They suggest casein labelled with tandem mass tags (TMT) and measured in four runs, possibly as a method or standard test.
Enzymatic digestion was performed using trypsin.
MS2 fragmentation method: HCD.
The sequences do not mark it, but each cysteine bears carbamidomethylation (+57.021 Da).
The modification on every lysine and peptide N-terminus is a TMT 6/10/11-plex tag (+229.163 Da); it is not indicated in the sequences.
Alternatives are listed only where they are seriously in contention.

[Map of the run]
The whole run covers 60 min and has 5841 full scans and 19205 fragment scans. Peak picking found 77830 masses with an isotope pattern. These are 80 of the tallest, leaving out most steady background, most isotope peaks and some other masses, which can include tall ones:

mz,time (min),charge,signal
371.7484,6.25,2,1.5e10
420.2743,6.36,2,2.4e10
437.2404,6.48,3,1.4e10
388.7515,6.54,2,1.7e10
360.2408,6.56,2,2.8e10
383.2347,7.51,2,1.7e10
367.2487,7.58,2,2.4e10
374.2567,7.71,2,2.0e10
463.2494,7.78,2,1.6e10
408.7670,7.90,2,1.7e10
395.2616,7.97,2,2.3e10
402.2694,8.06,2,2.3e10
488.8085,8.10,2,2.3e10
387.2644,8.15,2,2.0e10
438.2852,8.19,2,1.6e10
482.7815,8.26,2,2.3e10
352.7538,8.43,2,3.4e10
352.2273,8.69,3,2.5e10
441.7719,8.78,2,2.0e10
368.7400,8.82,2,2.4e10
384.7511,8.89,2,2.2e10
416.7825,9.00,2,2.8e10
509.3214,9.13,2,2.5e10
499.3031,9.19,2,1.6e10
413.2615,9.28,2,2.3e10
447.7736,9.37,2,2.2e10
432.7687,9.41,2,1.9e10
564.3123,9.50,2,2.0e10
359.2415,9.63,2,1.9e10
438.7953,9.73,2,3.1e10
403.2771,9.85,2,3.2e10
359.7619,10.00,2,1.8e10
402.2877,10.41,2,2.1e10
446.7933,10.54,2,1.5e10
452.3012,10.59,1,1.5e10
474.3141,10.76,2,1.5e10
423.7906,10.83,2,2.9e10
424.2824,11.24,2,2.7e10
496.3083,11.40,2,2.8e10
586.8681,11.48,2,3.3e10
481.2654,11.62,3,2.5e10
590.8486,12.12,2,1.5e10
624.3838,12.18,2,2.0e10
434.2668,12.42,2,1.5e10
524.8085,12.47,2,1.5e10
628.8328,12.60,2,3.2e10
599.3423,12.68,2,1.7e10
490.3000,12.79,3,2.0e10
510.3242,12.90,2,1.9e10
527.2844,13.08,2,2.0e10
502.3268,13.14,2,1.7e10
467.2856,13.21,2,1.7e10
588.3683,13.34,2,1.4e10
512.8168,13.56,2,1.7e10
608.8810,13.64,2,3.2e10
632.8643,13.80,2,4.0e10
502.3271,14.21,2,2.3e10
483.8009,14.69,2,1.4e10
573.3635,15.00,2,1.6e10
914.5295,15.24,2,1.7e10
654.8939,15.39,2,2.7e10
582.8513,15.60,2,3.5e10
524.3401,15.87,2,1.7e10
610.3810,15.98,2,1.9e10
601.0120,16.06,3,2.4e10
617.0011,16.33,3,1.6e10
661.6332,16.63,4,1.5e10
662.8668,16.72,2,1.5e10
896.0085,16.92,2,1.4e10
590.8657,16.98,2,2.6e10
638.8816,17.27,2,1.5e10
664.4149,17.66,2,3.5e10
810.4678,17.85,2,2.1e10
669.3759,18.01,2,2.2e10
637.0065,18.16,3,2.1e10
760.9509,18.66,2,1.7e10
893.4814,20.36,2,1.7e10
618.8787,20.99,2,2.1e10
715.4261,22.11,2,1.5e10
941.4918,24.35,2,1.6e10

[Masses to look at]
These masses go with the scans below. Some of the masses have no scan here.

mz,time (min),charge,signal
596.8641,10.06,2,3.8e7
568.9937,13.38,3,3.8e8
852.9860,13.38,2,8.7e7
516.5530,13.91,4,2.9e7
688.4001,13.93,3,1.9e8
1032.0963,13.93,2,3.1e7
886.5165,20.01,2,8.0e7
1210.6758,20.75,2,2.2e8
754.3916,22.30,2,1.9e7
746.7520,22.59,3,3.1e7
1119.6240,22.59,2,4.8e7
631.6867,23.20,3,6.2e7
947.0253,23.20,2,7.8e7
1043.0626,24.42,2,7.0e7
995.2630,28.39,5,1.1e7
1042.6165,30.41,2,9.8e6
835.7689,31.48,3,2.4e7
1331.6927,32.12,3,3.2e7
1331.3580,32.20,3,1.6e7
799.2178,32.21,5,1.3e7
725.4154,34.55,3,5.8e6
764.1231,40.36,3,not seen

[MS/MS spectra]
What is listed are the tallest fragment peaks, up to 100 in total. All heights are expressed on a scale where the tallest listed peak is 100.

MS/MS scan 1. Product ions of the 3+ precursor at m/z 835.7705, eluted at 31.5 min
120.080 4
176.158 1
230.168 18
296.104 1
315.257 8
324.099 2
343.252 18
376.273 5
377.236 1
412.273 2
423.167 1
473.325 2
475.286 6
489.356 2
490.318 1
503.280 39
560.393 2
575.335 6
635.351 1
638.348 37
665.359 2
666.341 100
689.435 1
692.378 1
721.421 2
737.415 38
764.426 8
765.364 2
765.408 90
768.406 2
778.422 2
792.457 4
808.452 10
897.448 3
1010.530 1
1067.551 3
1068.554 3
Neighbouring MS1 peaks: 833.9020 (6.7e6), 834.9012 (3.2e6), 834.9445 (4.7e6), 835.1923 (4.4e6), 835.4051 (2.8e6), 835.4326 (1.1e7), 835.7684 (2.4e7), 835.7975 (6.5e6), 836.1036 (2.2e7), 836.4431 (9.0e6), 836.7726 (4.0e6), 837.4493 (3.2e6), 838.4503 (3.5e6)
Peak identities:
y1	376.27
y2	489.36
y3	560.39
y4	689.44
b1	377.24
b2	490.32
b4	768.41
b5	897.45
b6	1010.53
b7	1067.55
Imm-F	120.08
whole tag	230.17
b7 isotope	1068.55
Best match: FLYDELGLDSTDAFEALK, 99%

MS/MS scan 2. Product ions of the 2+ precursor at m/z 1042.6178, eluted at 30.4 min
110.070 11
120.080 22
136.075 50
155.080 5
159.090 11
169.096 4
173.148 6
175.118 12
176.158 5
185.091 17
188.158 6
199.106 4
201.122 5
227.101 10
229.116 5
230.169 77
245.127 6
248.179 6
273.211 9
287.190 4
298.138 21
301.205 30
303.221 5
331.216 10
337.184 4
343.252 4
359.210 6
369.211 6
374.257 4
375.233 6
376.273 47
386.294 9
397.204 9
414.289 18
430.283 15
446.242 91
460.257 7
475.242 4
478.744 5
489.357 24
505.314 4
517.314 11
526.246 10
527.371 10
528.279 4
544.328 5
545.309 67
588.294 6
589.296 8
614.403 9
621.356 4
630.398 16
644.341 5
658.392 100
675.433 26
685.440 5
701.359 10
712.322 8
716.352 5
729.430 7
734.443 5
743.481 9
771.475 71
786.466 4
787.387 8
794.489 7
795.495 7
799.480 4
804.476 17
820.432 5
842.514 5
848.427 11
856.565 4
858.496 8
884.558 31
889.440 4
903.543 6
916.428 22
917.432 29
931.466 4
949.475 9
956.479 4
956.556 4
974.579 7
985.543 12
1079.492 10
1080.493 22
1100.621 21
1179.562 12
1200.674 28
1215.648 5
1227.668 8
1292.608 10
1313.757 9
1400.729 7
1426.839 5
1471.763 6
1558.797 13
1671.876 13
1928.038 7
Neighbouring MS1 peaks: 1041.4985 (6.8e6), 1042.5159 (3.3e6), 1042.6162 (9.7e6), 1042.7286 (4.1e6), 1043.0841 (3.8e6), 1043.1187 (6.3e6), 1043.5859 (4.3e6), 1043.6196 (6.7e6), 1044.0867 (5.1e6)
Peak identities:
y1	376.27
y2	489.36
y3	675.43
y4	804.48
y5	903.54
y6	974.58
y8	1200.67
y9	1313.76
y10	1426.84
b1	331.22
b2	446.24
b3	545.31
b4	658.39
b5	771.48
b6	884.56
y4-H2O	786.47
a1	303.22
a3	517.31
a4	630.40
a5	743.48
a6	856.57
PE-CO internal	199.11
VE-CO internal	201.12
PE internal	227.10
VE internal	229.12
PEA internal	298.14
PEAV internal	397.20
PEAVE internal	526.25
VEWI internal	528.28
PEAVEW internal	712.32
Imm-W	159.09
whole tag	230.17
Best match: TDVIILPEAVEWIK, 99%
Likely co-fragmented peptide: AILSANADLELLQELSR [z=2] - y1 175.12, y3 375.23, b2 414.29, b3 527.37, b4 614.40, b5 685.44, b6 799.48, y7 858.50, b8 985.54, y9 1100.62, y10 1215.65, b10 1227.67, y12 1400.73, y13 1471.76, y14 1558.80, y15 1671.88

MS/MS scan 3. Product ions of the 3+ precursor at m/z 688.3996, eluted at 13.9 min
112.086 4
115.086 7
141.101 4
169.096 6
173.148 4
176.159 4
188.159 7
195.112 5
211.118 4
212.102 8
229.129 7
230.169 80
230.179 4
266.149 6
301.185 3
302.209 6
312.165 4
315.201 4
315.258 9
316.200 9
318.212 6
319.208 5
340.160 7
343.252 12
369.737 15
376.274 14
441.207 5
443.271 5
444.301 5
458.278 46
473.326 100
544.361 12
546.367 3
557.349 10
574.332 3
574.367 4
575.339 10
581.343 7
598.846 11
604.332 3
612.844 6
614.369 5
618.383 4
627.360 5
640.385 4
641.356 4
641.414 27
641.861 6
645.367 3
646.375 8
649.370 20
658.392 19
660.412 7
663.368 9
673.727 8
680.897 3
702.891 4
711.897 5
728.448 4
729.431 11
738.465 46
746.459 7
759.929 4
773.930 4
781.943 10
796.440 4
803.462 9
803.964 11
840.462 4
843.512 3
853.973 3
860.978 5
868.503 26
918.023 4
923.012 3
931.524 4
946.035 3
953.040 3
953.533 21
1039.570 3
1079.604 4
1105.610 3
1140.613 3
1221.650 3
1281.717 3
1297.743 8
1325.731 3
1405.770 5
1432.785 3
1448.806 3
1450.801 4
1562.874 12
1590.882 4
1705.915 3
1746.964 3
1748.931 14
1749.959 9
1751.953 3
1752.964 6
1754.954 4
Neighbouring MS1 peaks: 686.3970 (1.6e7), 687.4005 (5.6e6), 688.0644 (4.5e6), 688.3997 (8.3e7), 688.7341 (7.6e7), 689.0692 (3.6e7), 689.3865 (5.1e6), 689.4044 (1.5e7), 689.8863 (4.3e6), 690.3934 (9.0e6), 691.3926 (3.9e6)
Peak identities:
y1	376.27
y2	473.33
y3	544.36
y4	641.41
y5	738.47
y5 2+	369.74
y13 2+	803.46
y14 2+	860.98
b1	343.25
b2	458.28
b3	557.35
b4	658.39
b5	729.43
b6 2+	443.27
b9 2+	612.84
b10	1325.73
b10 2+	663.37
b11 2+	711.90
b13	1590.88
b4-H2O	640.39
b6-NH3	868.50
b8-NH3	1079.60
b9-NH3 2+	604.33
b11-H2O 2+	702.89
a1	315.26
a10	1297.74
a13	1562.87
PA-CO internal	141.10
PA internal	169.10
PP internal	195.11
PN internal	212.10
PPA internal	266.15
PNQ internal	340.16
PNQT internal	441.21
Imm-R-NH3	112.09
whole tag	230.17
y13 2+ isotope	803.96
Best match: LDVTARPNQTPPAPK, 99%

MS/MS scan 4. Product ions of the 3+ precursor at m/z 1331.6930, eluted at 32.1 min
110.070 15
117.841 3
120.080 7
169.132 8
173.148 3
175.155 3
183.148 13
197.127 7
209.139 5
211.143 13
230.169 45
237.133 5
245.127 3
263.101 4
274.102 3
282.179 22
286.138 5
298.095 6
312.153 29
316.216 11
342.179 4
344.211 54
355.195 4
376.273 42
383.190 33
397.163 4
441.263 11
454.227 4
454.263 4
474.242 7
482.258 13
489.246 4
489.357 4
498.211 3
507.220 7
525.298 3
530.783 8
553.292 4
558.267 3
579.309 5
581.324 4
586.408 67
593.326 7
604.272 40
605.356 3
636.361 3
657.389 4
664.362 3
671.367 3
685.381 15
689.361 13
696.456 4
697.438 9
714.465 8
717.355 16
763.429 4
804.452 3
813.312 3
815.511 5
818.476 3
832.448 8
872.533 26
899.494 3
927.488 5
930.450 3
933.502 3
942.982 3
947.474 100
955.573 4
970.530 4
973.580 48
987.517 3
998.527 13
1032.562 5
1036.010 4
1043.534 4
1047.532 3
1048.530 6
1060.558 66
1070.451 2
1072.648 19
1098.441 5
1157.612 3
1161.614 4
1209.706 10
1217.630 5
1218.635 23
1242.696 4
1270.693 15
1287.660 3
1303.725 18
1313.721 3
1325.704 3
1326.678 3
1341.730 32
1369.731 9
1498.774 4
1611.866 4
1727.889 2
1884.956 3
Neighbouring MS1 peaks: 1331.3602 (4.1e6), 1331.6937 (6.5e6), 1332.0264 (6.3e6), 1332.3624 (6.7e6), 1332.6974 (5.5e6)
Peak identities:
y1	376.27
y2	489.36
y3	586.41
y4	714.47
y5	815.51
y6	872.53
y7	973.58
y8	1072.65
y9	1209.71
y9 2+	605.36
y10	1369.73
y11	1498.77
y12	1611.87
y15	1884.96
y15 2+	942.98
y17 2+	1036.01
y30 2+	1727.89
b1	344.21
b2	441.26
b4	685.38
b5	832.45
b6	947.47
b7	1060.56
b8	1157.61
b9	1270.69
b10	1341.73
y4-H2O	696.46
y4-NH3	697.44
y7-H2O	955.57
b6-NH3	930.45
b7-NH3	1043.53
a1	316.22
a4	657.39
a5	804.45
a7	1032.56
a9	1242.70
PV-CO internal	169.13
IP-CO internal	183.15
PV internal	197.13
HV-CO internal	209.14
IP internal	211.14
HV internal	237.13
PF internal	245.13
FD internal	263.10
GES internal	274.10
PLA internal	282.18
VDA internal	286.14
CH internal	298.10
PVD internal	312.15
PPF internal	342.18
APVD internal	383.19
CHV internal	397.16
PVDAV internal	482.26
PPFF internal	489.25
CHVT internal	498.21
PFFD internal	507.22
PVDAVV internal	581.32
PLAPVD internal	593.33
PPFFD internal	604.27
PPFFDI internal	717.36
Imm-H	110.07
Imm-F	120.08
whole tag	230.17
Best match: NPPFFDIPLAPVDAVVGESADLECHVTGTQPIK via the M+1 peak, 99%

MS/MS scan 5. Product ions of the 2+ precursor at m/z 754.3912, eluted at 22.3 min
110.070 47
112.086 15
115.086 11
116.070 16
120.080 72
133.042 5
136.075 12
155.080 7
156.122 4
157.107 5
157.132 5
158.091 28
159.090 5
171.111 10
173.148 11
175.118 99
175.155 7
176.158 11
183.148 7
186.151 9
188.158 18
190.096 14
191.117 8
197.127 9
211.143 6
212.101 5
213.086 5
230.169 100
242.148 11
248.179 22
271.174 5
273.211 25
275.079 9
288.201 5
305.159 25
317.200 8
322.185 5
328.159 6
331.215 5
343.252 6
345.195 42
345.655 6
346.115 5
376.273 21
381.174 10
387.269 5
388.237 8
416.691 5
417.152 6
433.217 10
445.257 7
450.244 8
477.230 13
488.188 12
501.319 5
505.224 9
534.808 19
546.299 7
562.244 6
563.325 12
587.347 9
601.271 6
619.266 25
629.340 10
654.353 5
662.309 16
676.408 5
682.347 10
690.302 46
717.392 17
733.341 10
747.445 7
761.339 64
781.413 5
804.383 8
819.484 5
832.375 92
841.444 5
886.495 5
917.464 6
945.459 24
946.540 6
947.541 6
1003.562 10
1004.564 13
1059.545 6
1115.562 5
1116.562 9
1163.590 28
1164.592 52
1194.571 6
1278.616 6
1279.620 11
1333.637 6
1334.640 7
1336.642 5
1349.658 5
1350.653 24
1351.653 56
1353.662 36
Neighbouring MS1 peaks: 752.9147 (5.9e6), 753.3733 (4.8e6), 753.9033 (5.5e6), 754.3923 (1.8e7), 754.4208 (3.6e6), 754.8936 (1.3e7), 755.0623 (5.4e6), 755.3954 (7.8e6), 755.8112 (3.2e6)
Peak identities:
y1	175.12
y2	322.19
y4	450.24
y5	563.33
y6	676.41
y7	747.45
y10	946.54
y11	1003.56
y12	1163.59
b1	345.20
b2	505.22
b3	562.24
b4	619.27
b5	690.30
b6	761.34
b7	832.38
b8	945.46
b10	1115.56
y1-H2O	157.11
y1-NH3	158.09
y2-NH3	305.16
y4-NH3	433.22
y5-NH3	546.30
a1	317.20
a2	477.23
a5	662.31
a6	733.34
a7	804.38
a8	917.46
LG internal	171.11
LGA internal	242.15
CGG internal	275.08
CGGA internal	346.12
Imm-R-NH3	112.09
Imm-F	120.08
Imm-C(cam)	133.04
whole tag	230.17
y10 isotope	947.54
y11 isotope	1004.56
Best match: DCGGAAAILGAFR, 99%

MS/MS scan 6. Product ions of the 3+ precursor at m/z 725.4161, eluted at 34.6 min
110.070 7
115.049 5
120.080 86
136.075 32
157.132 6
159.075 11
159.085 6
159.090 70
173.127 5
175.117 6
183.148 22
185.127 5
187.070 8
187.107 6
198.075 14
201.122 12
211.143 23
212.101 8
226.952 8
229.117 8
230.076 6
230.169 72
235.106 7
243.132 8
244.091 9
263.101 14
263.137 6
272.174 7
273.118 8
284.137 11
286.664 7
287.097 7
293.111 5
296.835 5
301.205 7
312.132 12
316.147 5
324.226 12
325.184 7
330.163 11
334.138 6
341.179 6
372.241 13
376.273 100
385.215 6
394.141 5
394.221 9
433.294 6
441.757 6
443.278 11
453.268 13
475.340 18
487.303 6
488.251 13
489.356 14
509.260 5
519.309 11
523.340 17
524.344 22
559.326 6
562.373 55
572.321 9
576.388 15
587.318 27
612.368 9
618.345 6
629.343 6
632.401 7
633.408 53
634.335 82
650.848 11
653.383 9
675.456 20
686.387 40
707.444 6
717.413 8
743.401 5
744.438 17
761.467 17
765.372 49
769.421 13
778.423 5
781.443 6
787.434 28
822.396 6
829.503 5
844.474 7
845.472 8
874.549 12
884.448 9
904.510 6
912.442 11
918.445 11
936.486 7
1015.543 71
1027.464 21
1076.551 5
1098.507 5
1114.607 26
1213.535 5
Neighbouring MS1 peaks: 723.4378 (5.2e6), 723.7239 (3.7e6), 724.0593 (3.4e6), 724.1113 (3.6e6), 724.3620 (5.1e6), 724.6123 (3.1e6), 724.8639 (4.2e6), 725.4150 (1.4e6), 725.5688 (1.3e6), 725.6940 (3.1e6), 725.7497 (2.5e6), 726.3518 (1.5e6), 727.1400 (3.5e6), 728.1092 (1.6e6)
Peak identities:
y1	376.27
y2	489.36
y3	576.39
y4	633.41
y5	761.47
y6	874.55
b2	488.25
b3	587.32
b4	686.39
b5	787.43
b7	1015.54
b8	1114.61
y5-NH3	744.44
b5-H2O	769.42
a3	559.33
QGS internal	273.12
TID internal	330.16
Imm-W	159.09
whole tag	230.17
Best match: EEVVTIDVWLQGSLK, 99%

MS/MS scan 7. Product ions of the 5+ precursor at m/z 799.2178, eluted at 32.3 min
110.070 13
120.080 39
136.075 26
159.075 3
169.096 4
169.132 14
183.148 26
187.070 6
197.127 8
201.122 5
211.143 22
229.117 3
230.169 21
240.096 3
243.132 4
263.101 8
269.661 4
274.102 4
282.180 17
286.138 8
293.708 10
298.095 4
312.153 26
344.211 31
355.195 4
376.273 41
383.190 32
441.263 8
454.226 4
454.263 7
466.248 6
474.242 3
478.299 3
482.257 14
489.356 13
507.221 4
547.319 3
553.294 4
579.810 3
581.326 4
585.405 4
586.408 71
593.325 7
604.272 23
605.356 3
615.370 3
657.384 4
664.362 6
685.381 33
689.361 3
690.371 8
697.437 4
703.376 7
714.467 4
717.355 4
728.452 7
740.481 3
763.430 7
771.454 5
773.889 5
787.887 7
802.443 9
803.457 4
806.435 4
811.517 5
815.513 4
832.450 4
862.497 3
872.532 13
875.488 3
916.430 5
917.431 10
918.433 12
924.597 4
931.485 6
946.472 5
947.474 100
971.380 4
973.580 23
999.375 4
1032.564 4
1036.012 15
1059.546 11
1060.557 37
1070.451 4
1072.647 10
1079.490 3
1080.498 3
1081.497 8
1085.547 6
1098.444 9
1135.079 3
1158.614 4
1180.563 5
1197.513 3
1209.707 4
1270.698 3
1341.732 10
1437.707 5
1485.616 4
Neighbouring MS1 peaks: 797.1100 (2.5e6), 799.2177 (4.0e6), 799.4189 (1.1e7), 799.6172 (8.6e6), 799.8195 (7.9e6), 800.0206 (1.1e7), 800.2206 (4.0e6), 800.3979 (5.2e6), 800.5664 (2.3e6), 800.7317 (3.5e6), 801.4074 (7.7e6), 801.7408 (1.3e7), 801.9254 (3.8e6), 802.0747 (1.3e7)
Peak identities:
y1	376.27
y2	489.36
y3	586.41
y3 2+	293.71
y4	714.47
y5	815.51
y6	872.53
y7	973.58
y8	1072.65
y9	1209.71
y9 2+	605.36
y12 2+	806.44
y17 2+	1036.01
y18 2+	1085.55
y19 2+	1135.08
b1	344.21
b2	441.26
b4	685.38
b5	832.45
b6	947.47
b7	1060.56
b9	1270.70
b10	1341.73
y4-NH3	697.44
a4	657.38
a7	1032.56
SA internal	159.08
AP internal	169.10
PV-CO internal	169.13
IP-CO internal	183.15
DA internal	187.07
PV internal	197.13
VT internal	201.12
IP internal	211.14
DI internal	229.12
LE internal	243.13
FD internal	263.10
GES internal	274.10
PLA internal	282.18
VDA internal	286.14
CH internal	298.10
PVD internal	312.15
APVD internal	383.19
PLAPV internal	478.30
PVDAV internal	482.26
PFFD internal	507.22
PVDAVV internal	581.33
PLAPVD internal	593.33
PPFFD internal	604.27
PPFFDI internal	717.36
Imm-H	110.07
Imm-F	120.08
whole tag	230.17
Best match: NPPFFDIPLAPVDAVVGESADLECHVTGTQPIK, 99%

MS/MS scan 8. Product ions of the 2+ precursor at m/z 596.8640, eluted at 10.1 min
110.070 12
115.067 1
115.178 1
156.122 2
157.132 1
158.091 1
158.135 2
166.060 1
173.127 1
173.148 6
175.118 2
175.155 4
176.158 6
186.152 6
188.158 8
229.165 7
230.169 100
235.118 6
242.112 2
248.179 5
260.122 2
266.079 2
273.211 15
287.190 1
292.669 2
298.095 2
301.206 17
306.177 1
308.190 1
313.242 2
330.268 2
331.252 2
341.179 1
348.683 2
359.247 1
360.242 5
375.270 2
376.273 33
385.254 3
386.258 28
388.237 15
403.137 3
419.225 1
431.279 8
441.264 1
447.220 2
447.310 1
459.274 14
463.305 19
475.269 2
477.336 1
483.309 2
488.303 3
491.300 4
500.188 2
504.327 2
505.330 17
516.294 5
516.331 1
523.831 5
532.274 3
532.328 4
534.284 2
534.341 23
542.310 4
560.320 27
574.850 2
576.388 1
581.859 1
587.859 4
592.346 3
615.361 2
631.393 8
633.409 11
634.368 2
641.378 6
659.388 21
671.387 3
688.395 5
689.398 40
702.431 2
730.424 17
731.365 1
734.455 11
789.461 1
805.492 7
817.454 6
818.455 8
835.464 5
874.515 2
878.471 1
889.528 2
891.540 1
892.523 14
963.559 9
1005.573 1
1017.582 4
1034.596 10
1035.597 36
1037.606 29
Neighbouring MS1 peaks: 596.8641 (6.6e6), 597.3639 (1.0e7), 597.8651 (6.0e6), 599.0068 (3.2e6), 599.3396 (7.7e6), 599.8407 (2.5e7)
Peak identities:
y1	376.27
y2	463.31
y3	534.34
y4	633.41
y5	734.46
y6	805.49
y7	892.52
b1	301.21
b2	388.24
b3	459.27
b4	560.32
b5	659.39
b6	730.42
b7	817.45
y1-NH3	359.25
y3-H2O	516.33
y7-H2O	874.52
b3-H2O	441.26
b4-H2O	542.31
b5-H2O	641.38
a1	273.21
a2	360.24
a3	431.28
a4	532.33
a5	631.39
a6	702.43
a7	789.46
parent-H2O 2+	587.86
SAT-H2O internal	242.11
SAT internal	260.12
whole tag	230.17
Best match: ASATVASK, 99%

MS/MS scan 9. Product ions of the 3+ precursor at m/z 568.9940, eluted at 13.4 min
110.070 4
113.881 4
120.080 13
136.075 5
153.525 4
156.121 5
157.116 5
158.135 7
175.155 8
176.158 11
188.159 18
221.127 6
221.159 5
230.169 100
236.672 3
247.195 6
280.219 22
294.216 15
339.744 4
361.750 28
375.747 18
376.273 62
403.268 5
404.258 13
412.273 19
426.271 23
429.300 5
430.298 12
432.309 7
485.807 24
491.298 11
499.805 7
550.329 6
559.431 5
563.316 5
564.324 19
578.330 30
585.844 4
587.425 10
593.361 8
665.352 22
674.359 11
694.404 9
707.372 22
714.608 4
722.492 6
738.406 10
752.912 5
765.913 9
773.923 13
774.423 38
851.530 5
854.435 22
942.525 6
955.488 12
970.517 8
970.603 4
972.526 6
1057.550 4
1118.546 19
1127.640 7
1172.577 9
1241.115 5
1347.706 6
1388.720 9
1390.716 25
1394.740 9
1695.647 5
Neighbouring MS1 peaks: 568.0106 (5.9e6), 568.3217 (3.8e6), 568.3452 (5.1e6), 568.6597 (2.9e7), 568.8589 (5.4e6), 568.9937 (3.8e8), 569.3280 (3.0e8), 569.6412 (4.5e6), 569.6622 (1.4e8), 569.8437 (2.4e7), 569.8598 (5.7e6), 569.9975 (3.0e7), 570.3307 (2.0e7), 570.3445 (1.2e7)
Peak identities:
y1	376.27
y2	491.30
y3	578.33
y4	707.37
y5	854.44
y6	955.49
y7	1118.55
b1	587.43
b1 2+	294.22
b2 2+	375.75
b3	851.53
b3 2+	426.27
b4 2+	499.81
b5	1127.64
b5 2+	564.32
b7 2+	665.35
a1	559.43
a2	722.49
parent-NH3 3+	563.32
Imm-F	120.08
Imm-Y	136.08
whole tag	230.17
Best match: KYTFESDK, 99%

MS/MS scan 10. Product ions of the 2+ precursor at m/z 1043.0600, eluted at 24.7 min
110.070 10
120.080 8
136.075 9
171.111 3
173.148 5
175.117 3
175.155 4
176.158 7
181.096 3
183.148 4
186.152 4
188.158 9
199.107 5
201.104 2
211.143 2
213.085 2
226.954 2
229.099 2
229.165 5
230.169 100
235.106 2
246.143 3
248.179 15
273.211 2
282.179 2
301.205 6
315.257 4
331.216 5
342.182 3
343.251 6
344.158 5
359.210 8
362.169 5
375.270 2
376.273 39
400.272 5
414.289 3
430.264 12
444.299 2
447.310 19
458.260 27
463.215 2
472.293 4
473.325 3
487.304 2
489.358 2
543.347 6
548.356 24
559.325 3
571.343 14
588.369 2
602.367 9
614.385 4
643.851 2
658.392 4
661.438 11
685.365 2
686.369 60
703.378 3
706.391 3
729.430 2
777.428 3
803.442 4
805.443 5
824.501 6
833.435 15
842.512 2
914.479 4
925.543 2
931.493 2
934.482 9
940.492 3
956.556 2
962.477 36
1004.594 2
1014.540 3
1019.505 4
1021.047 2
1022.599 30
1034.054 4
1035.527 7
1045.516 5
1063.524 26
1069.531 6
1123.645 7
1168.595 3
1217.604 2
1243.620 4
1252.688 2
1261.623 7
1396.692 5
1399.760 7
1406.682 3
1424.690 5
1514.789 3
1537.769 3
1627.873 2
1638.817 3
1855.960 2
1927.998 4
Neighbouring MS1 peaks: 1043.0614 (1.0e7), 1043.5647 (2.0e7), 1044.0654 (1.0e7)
Peak identities:
y1	376.27
y2	447.31
y3	548.36
y4	661.44
y5	824.50
y6	925.54
y7	1022.60
y8	1123.65
y9	1252.69
y10	1399.76
y11	1514.79
y12	1627.87
b2	458.26
b3	571.34
b4	686.37
b5	833.44
b6	962.48
b7	1063.52
b9	1261.62
b10	1424.69
b11	1537.77
b12	1638.82
y7-H2O	1004.59
b7-H2O	1045.52
b9-H2O	1243.62
b10-H2O	1406.68
a2	430.26
a3	543.35
a5	805.44
a6	934.48
a7	1035.53
a10	1396.69
parent-H2O 2+	1034.05
TP-CO internal	171.11
TP-H2O internal	181.10
TP internal	199.11
PTY-H2O internal	344.16
PTY internal	362.17
TPTY internal	463.22
Imm-F	120.08
Imm-Y	136.08
whole tag	230.17
Best match: PMLDFETPTYITAK, 99%

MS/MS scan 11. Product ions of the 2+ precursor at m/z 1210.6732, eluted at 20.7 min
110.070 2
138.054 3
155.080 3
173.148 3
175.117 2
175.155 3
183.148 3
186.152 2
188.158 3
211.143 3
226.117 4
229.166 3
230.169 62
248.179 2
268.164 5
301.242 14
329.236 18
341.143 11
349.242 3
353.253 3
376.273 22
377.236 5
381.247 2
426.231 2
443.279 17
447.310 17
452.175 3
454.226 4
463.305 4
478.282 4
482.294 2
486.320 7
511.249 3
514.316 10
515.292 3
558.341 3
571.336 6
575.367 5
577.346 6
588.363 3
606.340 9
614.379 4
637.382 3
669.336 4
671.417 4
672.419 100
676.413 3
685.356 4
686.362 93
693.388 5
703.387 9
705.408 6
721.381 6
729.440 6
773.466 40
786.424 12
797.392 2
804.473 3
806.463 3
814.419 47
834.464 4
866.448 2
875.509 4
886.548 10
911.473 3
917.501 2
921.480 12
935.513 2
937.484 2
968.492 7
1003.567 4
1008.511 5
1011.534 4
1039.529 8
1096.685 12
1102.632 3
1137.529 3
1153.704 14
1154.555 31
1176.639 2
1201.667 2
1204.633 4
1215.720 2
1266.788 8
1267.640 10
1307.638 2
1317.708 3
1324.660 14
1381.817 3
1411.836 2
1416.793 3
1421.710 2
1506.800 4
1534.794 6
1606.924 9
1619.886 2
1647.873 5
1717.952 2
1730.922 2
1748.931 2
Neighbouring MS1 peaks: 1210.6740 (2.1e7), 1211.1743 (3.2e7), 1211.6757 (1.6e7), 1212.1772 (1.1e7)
Peak identities:
y1	376.27
y2	447.31
y3	575.37
y4	672.42
y5	773.47
y6	886.55
y8	1096.69
y9	1153.70
y10	1266.79
y11	1381.82
y14	1606.92
b1	329.24
b2	443.28
b3	514.32
b4	571.34
b5	686.36
b6	814.42
b7	911.47
b8	968.49
b9	1039.53
b10	1154.56
b11	1267.64
b12	1324.66
b13	1421.71
b14	1534.79
b15	1647.87
b16	1748.93
y3-NH3	558.34
y15-NH3	1717.95
b5-NH3	669.34
b6-NH3	797.39
b10-NH3	1137.53
b12-NH3	1307.64
b16-H2O	1730.92
a1	301.24
a3	486.32
a6	786.42
a9	1011.53
a14	1506.80
a15	1619.89
parent-H2O 2+	1201.67
PG internal	155.08
PL-CO internal	183.15
PL internal	211.14
QP internal	226.12
LGP internal	268.16
DQP internal	341.14
LGPL internal	381.25
PGADL internal	454.23
PGADLG internal	511.25
whole tag	230.17
Best match: VNAGDQPGADLGPLITPQAK, 99%

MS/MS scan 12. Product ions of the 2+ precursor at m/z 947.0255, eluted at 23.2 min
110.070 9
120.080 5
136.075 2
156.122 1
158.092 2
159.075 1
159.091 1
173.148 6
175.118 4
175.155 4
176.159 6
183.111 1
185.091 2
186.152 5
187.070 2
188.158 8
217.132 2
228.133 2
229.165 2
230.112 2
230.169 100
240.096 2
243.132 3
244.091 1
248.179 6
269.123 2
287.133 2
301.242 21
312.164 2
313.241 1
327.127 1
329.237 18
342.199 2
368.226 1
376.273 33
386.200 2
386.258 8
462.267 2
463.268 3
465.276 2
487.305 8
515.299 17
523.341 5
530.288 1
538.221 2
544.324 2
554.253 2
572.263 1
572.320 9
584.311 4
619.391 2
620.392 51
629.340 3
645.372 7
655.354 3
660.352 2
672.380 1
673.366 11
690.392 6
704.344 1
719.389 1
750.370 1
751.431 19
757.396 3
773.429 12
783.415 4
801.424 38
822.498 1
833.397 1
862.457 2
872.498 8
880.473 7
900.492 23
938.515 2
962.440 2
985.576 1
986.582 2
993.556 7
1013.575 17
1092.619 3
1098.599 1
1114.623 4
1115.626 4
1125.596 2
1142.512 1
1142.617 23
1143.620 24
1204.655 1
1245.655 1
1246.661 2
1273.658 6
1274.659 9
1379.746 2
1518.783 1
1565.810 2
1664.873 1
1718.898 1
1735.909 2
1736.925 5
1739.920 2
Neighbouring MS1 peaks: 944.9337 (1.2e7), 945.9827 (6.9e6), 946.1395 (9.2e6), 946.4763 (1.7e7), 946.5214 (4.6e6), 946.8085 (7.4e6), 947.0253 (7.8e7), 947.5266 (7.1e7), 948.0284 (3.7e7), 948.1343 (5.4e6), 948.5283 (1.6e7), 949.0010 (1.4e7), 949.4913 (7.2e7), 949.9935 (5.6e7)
Peak identities:
y1	376.27
y2	523.34
y3	620.39
y4	751.43
y5	880.47
y6	993.56
y7	1092.62
b1	329.24
b2	386.26
b3	515.30
b4	572.32
b5	673.37
b6	801.42
b7	900.49
b8	1013.58
b9	1142.62
b10	1273.66
y5-H2O	862.46
b5-H2O	655.35
b6-H2O	783.42
b9-NH3	1125.60
a1	301.24
a3	487.31
a4	544.32
a5	645.37
a6	773.43
a7	872.50
a8	985.58
a9	1114.62
a10	1245.66
parent-NH3 2+	938.52
GT internal	159.08
GE internal	187.07
QV internal	228.13
TQ internal	230.11
LE internal	243.13
GEG internal	244.09
GTQ-H2O internal	269.12
GTQ internal	287.13
VLE internal	342.20
GTQV internal	386.20
Imm-F	120.08
whole tag	230.17
a8 isotope	986.58
a9 isotope	1115.63
b9 isotope	1143.62
b10 isotope	1274.66
Best match: VGEGTQVLEMPFK, 99%

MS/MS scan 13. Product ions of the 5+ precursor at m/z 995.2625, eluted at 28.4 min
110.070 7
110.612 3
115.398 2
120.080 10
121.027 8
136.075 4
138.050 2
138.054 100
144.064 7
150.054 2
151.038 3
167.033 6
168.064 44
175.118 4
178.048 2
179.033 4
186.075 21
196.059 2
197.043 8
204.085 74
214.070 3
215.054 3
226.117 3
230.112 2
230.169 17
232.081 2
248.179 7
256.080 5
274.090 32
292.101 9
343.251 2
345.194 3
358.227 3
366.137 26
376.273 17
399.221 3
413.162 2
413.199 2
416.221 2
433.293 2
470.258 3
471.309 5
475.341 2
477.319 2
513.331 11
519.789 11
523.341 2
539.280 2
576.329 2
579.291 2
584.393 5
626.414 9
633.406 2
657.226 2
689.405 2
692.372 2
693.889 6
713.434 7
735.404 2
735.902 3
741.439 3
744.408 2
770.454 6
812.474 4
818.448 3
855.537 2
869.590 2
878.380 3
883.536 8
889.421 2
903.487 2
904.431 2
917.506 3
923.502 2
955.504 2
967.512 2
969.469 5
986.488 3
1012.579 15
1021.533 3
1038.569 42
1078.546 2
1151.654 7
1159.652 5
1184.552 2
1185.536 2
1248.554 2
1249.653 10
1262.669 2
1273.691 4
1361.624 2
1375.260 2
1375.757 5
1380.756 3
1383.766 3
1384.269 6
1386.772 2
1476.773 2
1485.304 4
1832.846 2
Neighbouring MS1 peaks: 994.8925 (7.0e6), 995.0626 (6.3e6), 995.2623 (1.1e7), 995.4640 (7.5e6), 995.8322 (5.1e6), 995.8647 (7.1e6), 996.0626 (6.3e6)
Peak identities:
y1	376.27
y2	513.33
y3	626.41
y4	741.44
y5	812.47
y7	1038.57
y7 2+	519.79
y8	1151.65
y8 2+	576.33
y10	1380.76
b1	358.23
b2	471.31
b3	584.39
b4	713.43
b5	770.45
b6	883.54
b7	1012.58
b8	1159.65
b9	1273.69
b10	1386.77
y6-H2O	923.50
a6	855.54
HexNAc fragment oxonium	138.05
HexNAc fragment oxonium	144.06
HexNAc-2H2O oxonium	168.06
HexNAc-H2O oxonium	186.08
HexNAc oxonium	204.09
NeuAc-H2O oxonium	274.09
NeuAc oxonium	292.10
HexHexNAc oxonium	366.14
HexHexNAcNeuAc oxonium	657.23
Y0 2+	1383.77
Y1 2+	1485.30
TQ internal	230.11
PEAD internal	413.16
Imm-H	110.07
Imm-F	120.08
whole tag	230.17
Y0 2+ isotope	1384.27
Best match: QILEGLEFNLTQIPEADIHK, glycosylated (about 2206 Da of glycan, composition uncertain), 90%

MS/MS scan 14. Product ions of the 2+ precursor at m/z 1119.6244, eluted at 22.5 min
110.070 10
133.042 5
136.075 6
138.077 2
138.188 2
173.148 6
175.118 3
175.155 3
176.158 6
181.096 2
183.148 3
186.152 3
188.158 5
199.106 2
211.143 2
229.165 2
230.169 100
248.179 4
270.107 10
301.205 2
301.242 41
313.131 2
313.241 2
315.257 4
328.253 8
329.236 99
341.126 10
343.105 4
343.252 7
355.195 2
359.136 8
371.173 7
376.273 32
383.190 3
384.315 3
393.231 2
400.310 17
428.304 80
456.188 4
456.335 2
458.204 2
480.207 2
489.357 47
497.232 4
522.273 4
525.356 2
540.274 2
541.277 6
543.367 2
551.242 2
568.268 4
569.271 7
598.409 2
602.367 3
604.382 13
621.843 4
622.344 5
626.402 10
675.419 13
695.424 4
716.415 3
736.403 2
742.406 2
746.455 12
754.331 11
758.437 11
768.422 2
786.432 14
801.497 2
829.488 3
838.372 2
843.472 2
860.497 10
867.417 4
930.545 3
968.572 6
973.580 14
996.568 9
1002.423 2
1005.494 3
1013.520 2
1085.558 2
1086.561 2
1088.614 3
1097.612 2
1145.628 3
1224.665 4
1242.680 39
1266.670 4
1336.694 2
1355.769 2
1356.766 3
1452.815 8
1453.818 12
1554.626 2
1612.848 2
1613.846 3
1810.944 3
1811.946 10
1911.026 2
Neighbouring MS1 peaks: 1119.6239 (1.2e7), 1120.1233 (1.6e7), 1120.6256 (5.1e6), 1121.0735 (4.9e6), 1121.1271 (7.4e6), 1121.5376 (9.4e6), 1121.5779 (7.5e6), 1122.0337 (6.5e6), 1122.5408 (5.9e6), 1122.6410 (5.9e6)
Peak identities:
y1	376.27
y2	489.36
y3	604.38
y4	675.42
y5	746.46
y6	860.50
y7	973.58
y8	1088.61
y9	1145.63
y10	1242.68
y10 2+	621.84
y11	1355.77
y12	1452.82
y13	1612.85
y15	1810.94
b1	329.24
b2	428.30
b3	525.36
b4	626.40
b5	786.43
b7	996.57
y6-NH3	843.47
y10-H2O	1224.67
b5-H2O	768.42
a1	301.24
a2	400.31
a4	598.41
a5	758.44
a7	968.57
PT-H2O internal	181.10
PL-CO internal	183.15
PT internal	199.11
PL internal	211.14
PGD internal	270.11
PTC-H2O internal	341.13
PTC internal	359.14
CPL internal	371.17
LPGD internal	383.19
PTCP internal	456.19
VPTC internal	458.20
PGDLN internal	497.23
PGDLNA internal	568.27
PTCPL internal	569.27
Imm-C(cam)	133.04
whole tag	230.17
y10 2+ isotope	622.34
y11 isotope	1356.77
y12 isotope	1453.82
y13 isotope	1613.85
Best match: VVPTCPLPGDLNAADLK, 99%

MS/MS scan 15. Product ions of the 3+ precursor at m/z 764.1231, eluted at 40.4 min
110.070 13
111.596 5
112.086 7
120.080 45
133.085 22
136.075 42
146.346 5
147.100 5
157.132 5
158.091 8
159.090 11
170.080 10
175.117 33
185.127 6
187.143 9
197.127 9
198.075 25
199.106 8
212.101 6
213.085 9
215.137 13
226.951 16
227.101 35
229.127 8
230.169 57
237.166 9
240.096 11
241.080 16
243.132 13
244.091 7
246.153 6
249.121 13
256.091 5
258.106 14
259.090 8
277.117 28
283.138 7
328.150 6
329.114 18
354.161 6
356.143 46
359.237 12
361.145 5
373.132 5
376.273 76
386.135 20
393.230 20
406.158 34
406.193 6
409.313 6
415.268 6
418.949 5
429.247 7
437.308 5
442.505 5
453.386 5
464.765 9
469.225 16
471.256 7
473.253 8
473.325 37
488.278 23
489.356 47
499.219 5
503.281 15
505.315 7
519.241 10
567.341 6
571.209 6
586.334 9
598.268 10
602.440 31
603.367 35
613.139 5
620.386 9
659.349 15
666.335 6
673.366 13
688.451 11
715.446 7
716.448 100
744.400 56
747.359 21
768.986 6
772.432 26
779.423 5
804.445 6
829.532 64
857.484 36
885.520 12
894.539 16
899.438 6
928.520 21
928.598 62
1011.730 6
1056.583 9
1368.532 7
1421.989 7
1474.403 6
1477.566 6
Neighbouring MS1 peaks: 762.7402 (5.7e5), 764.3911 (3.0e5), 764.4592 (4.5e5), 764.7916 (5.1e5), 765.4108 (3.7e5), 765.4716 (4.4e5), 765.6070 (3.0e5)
Peak identities:
y1	376.27
y2	489.36
y3	602.44
y5	894.54
b1	393.23
b3	603.37
b4	716.45
b5	829.53
b6	928.60
y9-NH3 2+	673.37
a4	688.45
PEE internal	356.14
IEY internal	406.19
PLII internal	437.31
PEEI internal	469.23
PEEIE internal	598.27
Imm-Y	136.08
whole tag	230.17
Best match: YPLIIVPEEIEYLLK, 99%

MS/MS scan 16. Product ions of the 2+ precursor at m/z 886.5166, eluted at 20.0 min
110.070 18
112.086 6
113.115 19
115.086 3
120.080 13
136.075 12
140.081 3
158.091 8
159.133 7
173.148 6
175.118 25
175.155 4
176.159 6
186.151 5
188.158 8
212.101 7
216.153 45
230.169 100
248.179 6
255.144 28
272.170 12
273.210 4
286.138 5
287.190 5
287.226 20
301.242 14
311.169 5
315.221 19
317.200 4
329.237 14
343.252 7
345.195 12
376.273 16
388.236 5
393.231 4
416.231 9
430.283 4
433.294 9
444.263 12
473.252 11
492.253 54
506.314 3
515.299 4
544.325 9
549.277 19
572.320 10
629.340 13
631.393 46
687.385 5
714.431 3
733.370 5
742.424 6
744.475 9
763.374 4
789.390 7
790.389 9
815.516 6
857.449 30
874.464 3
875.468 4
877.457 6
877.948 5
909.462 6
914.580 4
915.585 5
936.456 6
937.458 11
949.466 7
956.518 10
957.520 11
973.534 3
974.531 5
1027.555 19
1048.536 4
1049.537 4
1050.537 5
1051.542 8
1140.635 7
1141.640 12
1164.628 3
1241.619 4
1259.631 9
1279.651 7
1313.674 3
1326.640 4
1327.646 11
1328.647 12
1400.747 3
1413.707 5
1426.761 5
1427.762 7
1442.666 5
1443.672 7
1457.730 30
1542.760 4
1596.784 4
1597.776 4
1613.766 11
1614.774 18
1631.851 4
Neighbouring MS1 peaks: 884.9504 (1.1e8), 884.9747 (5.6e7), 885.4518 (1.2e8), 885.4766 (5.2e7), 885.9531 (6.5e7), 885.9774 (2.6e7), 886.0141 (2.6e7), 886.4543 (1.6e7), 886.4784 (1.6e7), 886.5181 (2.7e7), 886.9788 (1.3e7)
Peak identities:
y1	376.27
y2	433.29
y4	631.39
y5	744.48
y6	815.52
y7	914.58
b1	287.19
b2	416.23
b3	473.25
b4	572.32
b5	629.34
b6	742.42
b7	857.45
b8	956.52
b9	1027.56
b10	1140.64
a2	388.24
a4	544.33
a6	714.43
EGV internal	286.14
whole tag	230.17
y7 isotope	915.59
b8 isotope	957.52
b10 isotope	1141.64
Best match: GEGVGIDVALPTGK via the M+1 peak, 99%

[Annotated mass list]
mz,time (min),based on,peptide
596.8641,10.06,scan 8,ASATVASK
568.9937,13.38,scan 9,KYTFESDK
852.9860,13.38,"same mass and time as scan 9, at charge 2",KYTFESDK
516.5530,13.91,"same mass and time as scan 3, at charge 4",LDVTARPNQTPPAPK
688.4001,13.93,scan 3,LDVTARPNQTPPAPK
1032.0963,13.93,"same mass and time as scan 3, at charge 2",LDVTARPNQTPPAPK
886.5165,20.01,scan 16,GEGVGIDVALPTGK via the M+1 peak
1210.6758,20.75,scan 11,VNAGDQPGADLGPLITPQAK
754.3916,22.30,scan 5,DCGGAAAILGAFR
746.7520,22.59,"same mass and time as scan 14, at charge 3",VVPTCPLPGDLNAADLK
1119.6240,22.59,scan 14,VVPTCPLPGDLNAADLK
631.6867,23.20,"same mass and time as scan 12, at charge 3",VGEGTQVLEMPFK
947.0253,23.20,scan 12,VGEGTQVLEMPFK
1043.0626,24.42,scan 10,PMLDFETPTYITAK
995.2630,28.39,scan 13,QILEGLEFNLTQIPEADIHK carrying about 2206 Da of N-glycan of unsettled composition
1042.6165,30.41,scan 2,TDVIILPEAVEWIK
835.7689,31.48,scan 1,FLYDELGLDSTDAFEALK
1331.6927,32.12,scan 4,NPPFFDIPLAPVDAVVGESADLECHVTGTQPIK via the M+1 peak
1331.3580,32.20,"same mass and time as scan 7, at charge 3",NPPFFDIPLAPVDAVVGESADLECHVTGTQPIK
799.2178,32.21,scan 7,NPPFFDIPLAPVDAVVGESADLECHVTGTQPIK
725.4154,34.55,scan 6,EEVVTIDVWLQGSLK
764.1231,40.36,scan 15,YPLIIVPEEIEYLLK